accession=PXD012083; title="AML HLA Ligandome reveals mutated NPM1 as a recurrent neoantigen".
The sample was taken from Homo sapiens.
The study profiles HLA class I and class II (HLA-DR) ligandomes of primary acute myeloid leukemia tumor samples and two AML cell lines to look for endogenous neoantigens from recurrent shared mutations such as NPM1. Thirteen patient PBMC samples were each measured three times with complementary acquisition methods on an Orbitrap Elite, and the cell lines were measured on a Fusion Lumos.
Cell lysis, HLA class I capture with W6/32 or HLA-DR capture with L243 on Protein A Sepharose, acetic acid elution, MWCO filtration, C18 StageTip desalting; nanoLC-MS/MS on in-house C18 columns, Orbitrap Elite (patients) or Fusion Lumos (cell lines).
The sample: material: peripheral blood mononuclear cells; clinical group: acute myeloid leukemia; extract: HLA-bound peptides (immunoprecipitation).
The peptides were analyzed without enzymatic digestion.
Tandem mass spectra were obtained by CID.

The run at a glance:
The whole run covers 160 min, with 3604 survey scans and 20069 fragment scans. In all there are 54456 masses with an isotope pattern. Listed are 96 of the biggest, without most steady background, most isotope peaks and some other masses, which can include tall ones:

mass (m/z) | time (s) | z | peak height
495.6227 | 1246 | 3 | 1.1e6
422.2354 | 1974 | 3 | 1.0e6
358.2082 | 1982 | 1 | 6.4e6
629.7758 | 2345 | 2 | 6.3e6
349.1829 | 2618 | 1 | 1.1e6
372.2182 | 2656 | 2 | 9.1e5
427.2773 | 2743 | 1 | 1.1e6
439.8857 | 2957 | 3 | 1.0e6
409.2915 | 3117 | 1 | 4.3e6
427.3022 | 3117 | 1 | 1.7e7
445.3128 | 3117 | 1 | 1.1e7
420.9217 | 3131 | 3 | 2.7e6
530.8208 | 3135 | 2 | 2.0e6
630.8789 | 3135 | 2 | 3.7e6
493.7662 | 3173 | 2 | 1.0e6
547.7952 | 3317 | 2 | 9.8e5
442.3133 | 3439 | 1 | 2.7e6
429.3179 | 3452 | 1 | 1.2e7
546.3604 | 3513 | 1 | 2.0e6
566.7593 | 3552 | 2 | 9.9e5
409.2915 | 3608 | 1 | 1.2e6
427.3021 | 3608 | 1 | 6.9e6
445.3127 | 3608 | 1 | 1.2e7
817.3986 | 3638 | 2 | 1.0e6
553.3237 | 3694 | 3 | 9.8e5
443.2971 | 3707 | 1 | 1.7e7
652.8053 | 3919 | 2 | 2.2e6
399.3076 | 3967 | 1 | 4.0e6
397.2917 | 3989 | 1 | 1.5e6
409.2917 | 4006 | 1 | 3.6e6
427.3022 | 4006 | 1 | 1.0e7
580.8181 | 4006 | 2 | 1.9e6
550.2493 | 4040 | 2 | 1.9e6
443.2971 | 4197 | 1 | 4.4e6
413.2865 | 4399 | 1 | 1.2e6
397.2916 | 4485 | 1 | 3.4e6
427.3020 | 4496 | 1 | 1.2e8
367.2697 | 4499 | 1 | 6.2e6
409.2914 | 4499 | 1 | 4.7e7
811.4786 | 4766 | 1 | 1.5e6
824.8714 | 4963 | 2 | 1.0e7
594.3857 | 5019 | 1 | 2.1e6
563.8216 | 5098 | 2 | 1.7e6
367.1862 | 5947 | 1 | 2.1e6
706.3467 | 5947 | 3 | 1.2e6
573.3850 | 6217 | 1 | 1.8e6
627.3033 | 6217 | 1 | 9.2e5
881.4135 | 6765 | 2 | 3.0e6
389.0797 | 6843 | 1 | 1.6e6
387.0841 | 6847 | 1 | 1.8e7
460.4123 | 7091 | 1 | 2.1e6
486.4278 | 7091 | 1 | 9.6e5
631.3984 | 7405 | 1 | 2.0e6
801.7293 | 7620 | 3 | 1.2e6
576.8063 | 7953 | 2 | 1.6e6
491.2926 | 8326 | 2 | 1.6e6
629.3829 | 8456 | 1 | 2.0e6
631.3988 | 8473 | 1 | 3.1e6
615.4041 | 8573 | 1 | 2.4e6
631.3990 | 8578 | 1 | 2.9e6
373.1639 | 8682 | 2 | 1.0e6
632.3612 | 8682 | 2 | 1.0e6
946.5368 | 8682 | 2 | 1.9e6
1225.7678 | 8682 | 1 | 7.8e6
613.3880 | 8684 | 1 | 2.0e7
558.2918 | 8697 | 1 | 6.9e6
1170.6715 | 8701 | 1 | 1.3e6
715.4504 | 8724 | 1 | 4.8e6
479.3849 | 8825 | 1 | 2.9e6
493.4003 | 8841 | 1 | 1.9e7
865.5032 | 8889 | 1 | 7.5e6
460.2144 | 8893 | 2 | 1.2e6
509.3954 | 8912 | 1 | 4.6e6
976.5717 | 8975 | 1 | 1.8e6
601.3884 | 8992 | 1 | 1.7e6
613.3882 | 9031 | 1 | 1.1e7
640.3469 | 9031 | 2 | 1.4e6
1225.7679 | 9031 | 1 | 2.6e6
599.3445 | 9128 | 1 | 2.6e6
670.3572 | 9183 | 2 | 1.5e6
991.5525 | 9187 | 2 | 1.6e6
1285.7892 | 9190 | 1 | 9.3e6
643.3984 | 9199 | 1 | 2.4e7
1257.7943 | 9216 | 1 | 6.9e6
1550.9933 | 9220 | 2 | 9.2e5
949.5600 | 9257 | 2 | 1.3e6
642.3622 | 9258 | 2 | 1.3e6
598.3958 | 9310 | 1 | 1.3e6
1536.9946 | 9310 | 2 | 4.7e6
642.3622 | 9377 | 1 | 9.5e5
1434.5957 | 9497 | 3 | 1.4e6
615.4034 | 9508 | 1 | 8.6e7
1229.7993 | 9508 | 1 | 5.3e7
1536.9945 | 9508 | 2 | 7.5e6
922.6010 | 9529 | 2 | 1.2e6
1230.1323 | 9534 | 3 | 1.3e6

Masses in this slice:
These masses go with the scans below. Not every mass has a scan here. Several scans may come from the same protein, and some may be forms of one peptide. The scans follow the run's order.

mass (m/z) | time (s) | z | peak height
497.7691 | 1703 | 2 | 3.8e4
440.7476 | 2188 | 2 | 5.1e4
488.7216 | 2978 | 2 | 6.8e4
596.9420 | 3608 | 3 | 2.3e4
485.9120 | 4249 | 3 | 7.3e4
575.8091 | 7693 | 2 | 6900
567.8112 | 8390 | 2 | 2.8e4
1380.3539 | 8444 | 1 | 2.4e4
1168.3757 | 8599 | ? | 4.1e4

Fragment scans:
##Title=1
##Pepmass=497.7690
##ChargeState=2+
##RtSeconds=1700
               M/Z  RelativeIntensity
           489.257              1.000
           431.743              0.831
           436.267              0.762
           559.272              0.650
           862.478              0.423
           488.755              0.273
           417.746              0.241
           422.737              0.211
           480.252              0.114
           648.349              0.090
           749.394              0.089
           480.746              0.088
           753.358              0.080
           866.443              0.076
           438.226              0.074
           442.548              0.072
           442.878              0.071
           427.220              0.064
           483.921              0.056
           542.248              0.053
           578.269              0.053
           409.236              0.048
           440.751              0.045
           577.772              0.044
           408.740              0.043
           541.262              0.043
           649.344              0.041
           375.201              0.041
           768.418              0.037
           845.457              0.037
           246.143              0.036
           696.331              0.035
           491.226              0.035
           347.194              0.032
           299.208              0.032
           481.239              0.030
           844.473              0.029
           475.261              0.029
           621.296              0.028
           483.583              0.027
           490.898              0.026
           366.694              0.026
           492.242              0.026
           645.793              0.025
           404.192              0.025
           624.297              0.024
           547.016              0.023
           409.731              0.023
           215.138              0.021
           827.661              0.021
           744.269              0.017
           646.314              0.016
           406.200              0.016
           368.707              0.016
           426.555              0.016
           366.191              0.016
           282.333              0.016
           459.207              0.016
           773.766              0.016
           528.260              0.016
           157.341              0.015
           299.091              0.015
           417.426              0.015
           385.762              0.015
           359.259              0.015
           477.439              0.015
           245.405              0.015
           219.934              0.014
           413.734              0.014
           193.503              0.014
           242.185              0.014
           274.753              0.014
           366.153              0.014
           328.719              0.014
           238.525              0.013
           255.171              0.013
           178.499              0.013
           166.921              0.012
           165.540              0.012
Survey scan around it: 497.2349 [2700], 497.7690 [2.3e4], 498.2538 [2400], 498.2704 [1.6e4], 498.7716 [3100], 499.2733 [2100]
Annotated peaks:
ion	m/z
y2 +LN	246.143
y3 +T	347.194
y5 +PD	559.272
y6 +H	696.331
y7 +G	753.358
y8 +L	866.443
b2 +KL	242.185
b3 +G	299.208
b4 +H	436.267
b6 +PD	648.349
b7 +T	749.394
b7^2+	375.201
b8 +L	862.478
b8^2+	431.743
y5-H2O	541.262
y5-NH3	542.248
b7-H2O^2+	366.191
b8-H2O	844.473
b8-NH3	845.457
b8-H2O^2+	422.737
precursor-NH3^2+	489.257
int TL	215.138
int PDTL	427.220
Call: KLGHPDTLN (confidence 99%)
Protein: Protein S100-A9 (S100A9, P06702)

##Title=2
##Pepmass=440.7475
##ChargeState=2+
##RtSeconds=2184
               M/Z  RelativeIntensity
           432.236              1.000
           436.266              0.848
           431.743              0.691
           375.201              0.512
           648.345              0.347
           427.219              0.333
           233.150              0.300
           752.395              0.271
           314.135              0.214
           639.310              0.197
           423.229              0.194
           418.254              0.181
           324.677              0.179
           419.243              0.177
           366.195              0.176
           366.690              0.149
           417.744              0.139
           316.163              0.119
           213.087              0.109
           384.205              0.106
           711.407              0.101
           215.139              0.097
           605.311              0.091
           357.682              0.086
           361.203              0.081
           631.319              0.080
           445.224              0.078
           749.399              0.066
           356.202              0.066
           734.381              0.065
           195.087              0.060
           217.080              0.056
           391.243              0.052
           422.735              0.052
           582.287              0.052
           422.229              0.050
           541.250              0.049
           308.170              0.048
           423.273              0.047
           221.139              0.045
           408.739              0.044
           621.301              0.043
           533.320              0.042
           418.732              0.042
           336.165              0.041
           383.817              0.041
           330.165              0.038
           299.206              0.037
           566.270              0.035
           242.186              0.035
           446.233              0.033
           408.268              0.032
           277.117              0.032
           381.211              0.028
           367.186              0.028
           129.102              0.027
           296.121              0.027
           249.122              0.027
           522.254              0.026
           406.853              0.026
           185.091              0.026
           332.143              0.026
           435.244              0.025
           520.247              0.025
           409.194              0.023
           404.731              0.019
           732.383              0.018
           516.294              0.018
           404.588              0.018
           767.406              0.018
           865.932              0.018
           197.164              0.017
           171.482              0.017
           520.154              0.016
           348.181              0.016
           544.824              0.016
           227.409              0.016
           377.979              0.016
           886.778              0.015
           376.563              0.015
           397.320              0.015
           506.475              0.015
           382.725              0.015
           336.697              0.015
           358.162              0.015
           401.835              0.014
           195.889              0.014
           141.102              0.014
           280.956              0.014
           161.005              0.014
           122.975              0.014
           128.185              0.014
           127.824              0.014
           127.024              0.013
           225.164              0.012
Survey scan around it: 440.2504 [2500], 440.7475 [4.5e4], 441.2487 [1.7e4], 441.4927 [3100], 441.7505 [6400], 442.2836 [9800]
Compared with scan 1, the neutral mass is about 114.04 Da lighter. Recurring here: scan 1's b2, b3, b4, b6, b7 and b7^2+. Shifted by that mass: scan 1's y3 to 233.150 (y2 here), y5 to 445.224 (y4 here), y6 to 582.287 (y5 here), y7 to 639.310 (y6 here), y8 to 752.395 (y7 here).
Annotated peaks:
ion	m/z
y2 +TL	233.150
y3 +D	348.181
y4 +P	445.224
y5 +H	582.287
y6 +G	639.310
y7 +L	752.395
b2 +KL	242.186
b3 +G	299.206
b4 +H	436.266
b5 +P	533.320
b6 +D	648.345
b6^2+	324.677
b7 +T	749.399
b7^2+	375.201
y2-H2O	215.139
y3-H2O	330.165
y4-H2O	427.219
y6-H2O	621.301
y7-H2O	734.381
b4-H2O	418.254
b4-NH3	419.243
b5-NH3	516.294
b6-NH3	631.319
b6-NH3^2+	316.163
b7-H2O^2+	366.195
b7-NH3^2+	366.690
precursor-H2O^2+	431.743
precursor-NH3^2+	432.236
int PD-CO	185.091
int GH	195.087
int PD	213.087
int DT	217.080
int PDT-H2O	296.121
int LGH	308.170
int PDT	314.135
Call: KLGHPDTL (confidence 99%)
Protein: Protein S100-A9 (S100A9, P06702)

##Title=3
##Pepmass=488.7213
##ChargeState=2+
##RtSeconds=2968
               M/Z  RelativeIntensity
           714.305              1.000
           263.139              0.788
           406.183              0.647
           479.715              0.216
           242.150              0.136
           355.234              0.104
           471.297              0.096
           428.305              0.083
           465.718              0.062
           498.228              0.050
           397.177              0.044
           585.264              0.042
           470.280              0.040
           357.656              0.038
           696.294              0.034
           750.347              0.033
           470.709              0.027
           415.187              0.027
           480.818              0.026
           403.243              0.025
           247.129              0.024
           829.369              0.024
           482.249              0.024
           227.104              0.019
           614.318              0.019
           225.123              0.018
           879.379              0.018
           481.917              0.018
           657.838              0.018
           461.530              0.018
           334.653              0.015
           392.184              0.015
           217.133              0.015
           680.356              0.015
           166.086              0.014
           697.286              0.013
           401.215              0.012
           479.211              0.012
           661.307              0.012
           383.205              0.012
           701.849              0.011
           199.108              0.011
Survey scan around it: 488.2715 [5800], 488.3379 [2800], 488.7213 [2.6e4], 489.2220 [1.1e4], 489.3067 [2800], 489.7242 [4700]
Annotated peaks:
ion	m/z
y1 +F	166.086
y2 +P	263.139
y3 +E	392.184
y4 +S	479.211
y6 +RD	750.347
y7 +E	879.379
b2 +PE	227.104
b3 +R	383.205
b4 +D	498.228
b5 +S	585.264
b6 +E	714.305
b6^2+	357.656
b7^2+ +P	406.183
b6-H2O	696.294
b6-NH3	697.286
b7-H2O^2+	397.177
a2	199.108
precursor-H2O^2+	479.715
Call: PERDSEPF (confidence 99%)
Protein: Protein Red (IK, Q13123)

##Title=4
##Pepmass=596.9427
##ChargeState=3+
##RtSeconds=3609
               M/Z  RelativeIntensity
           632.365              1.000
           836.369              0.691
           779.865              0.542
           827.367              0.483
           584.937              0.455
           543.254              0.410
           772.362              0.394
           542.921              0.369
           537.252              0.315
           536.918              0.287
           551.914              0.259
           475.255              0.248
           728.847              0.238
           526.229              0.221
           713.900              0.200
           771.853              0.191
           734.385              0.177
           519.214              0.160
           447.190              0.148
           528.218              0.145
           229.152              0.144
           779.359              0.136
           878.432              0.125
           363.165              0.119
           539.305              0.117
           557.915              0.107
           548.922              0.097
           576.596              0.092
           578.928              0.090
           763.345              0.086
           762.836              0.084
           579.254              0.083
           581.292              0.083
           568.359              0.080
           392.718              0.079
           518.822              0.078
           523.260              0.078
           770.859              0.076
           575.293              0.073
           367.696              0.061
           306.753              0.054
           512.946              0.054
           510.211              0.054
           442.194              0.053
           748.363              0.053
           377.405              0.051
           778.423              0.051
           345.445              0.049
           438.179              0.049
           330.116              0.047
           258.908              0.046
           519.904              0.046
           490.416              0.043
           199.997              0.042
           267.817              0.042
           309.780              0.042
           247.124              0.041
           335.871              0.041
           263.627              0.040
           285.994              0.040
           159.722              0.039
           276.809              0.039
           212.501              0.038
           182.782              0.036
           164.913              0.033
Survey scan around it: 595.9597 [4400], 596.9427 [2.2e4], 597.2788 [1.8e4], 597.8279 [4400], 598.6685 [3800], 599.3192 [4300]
Annotated peaks:
ion	m/z
y6	734.385
y6^2+	367.696
y8 +GS	878.432
y13^2+	728.847
y14^2+ +S	772.362
b15^2+	771.853
b16^2+ +E	836.369
b9-H2O^2+	447.190
b11-H2O^2+	519.214
b15-NH3^2+	763.345
b16-H2O^2+	827.367
Call: SGTSSDRGYGSPRYAEV (confidence 90%)
Protein: Dedicator of cytokinesis protein 11 (DOCK11, Q5JSL3)

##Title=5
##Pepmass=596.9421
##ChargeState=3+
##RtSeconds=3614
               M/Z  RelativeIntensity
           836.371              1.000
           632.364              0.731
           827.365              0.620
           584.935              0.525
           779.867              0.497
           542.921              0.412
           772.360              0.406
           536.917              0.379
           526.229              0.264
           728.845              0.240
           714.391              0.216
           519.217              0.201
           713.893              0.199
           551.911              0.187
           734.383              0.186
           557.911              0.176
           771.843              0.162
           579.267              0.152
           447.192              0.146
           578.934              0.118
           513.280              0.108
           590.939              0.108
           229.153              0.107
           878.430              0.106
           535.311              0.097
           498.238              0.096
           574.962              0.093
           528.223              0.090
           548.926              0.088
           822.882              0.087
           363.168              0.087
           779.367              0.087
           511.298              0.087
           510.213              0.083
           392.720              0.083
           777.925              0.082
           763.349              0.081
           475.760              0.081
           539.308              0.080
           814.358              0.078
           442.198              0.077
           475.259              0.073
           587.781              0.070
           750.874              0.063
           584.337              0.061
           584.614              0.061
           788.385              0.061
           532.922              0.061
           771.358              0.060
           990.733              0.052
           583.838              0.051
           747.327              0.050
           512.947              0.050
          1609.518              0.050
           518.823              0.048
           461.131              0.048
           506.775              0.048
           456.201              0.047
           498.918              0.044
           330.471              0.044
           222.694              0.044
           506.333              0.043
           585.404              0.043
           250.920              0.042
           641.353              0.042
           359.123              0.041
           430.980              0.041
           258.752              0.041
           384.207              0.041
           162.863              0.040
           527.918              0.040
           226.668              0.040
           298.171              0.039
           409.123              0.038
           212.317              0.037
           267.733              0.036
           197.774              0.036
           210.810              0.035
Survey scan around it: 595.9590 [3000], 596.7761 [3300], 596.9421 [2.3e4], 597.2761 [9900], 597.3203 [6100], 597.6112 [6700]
The same precursor as scan 4 and at about the same time. Recurring here: that scan's b15^2+, b16^2+, y6, y8, y13^2+ and y14^2+.
Annotated peaks:
ion	m/z
y6	734.383
y8 +GS	878.430
y13^2+	728.845
y14^2+ +S	772.360
y15^2+ +T	822.882
y15^3+	548.926
b9^2+	456.201
b11^2+ +GS	528.223
b15^2+	771.843
b16^2+ +E	836.371
b9-H2O^2+	447.192
b11-H2O^2+	519.217
b16-H2O^2+	827.365
precursor-H2O^3+	590.939
Call: SGTSSDRGYGSPRYAEV (confidence 90%)
Protein: Dedicator of cytokinesis protein 11 (DOCK11, Q5JSL3)

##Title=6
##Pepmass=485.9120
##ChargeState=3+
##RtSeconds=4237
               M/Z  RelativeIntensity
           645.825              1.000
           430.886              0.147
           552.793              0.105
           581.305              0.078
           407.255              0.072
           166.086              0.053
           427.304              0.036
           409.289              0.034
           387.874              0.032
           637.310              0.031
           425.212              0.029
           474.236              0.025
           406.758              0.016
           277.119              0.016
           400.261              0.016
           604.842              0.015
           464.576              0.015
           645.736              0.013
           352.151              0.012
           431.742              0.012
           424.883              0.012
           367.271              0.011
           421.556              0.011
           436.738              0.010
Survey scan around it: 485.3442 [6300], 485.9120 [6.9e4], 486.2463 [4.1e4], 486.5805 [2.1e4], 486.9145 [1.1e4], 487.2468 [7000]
Annotated peaks:
ion	m/z
y1 +F	166.086
y3 +GE	352.151
b8^2+	431.742
b10^2+ +NQ	552.793
b11^2+ +G	581.305
b12^2+ +E	645.825
y2-H2O	277.119
b12-NH3^2+	637.310
Call: KLGHPDTLNQGEF (confidence 90%)
Protein: Protein S100-A9 (S100A9, P06702)

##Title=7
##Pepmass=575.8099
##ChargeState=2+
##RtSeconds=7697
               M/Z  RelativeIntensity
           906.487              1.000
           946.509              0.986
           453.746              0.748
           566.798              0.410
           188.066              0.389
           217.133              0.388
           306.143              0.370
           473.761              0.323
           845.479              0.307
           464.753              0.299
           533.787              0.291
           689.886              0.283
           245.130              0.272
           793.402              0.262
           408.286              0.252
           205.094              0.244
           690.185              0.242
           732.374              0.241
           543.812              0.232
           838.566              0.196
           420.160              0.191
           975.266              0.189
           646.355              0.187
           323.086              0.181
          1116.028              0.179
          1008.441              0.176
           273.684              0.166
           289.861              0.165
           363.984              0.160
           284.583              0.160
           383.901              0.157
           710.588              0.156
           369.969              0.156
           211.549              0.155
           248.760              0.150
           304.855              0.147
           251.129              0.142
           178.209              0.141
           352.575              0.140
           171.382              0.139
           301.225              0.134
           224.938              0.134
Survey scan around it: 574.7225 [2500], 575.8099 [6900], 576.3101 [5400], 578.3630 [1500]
Annotated peaks:
ion	m/z
y1 +W	205.094
y2 +T	306.143
y5 +ARL	646.355
y6 +M(+15.99)	793.402
y7 +L	906.487
y7^2+	453.746
b2 +IM	245.130
b6	732.374
b7 +L	845.479
b8 +T	946.509
b8^2+	473.761
b8-H2O^2+	464.753
a2	217.133
precursor-H2O^2+	566.798
Call: IMLM(+15.99)ARLTW (confidence 98%)
Protein: Protein S100-A9 (S100A9, P06702)

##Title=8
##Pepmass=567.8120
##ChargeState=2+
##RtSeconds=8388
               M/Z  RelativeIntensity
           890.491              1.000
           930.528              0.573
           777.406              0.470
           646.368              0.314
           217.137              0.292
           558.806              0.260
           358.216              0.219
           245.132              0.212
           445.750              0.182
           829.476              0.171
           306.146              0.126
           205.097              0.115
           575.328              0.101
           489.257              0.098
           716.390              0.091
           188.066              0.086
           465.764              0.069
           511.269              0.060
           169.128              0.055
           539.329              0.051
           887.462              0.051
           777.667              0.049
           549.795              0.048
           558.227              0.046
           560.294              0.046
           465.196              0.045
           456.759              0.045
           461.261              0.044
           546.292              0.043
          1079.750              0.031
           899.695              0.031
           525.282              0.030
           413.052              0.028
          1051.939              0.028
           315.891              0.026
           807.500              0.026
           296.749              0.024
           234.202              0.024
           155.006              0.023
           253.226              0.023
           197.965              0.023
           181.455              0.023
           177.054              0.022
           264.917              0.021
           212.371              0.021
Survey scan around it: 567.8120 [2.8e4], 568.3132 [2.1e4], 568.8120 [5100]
Compared with scan 7, this peptide measures about 16.00 Da lighter. The peaks in common include scan 7's b2, y1, y2 and y5. Moved by the same mass, divided by the ion's charge: scan 7's b6 to 716.390, b7 to 829.476, b8 to 930.528, b8^2+ to 465.764, y6 to 777.406.
Annotated peaks:
ion	m/z
y1 +W	205.097
y2 +T	306.146
y4 +RL	575.328
y5 +A	646.368
y6 +M	777.406
y7 +L	890.491
y7^2+	445.750
y8^2+ +M	511.269
b2 +IM	245.132
b3 +L	358.216
b4 +M	489.257
b5 +A	560.294
b6 +R	716.390
b7 +L	829.476
b8 +T	930.528
b8^2+	465.764
b8-H2O^2+	456.759
a2	217.137
a4	461.261
precursor-H2O^2+	558.806
Call: IMLMARLTW (confidence 99%)
Protein: Protein S100-A9 (S100A9, P06702)

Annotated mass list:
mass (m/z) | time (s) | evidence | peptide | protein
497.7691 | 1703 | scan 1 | KLGHPDTLN | S100A9
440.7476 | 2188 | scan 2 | KLGHPDTL | S100A9
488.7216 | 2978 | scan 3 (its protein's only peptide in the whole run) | PERDSEPF | IK (rests on one peptide)
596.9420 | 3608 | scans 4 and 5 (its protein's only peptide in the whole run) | SGTSSDRGYGSPRYAEV | DOCK11 (rests on one peptide)
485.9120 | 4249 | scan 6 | KLGHPDTLNQGEF | S100A9
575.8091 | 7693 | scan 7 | IMLM(+15.99)ARLTW | S100A9
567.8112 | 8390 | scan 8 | IMLMARLTW | S100A9
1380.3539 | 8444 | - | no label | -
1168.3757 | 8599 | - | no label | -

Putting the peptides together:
- Scans 1, 2, 6, 7 and 8: 4 peptides of Protein S100-A9 (S100A9, P06702). These scans cover residues 25-37 and 80-88 of its 114 residues.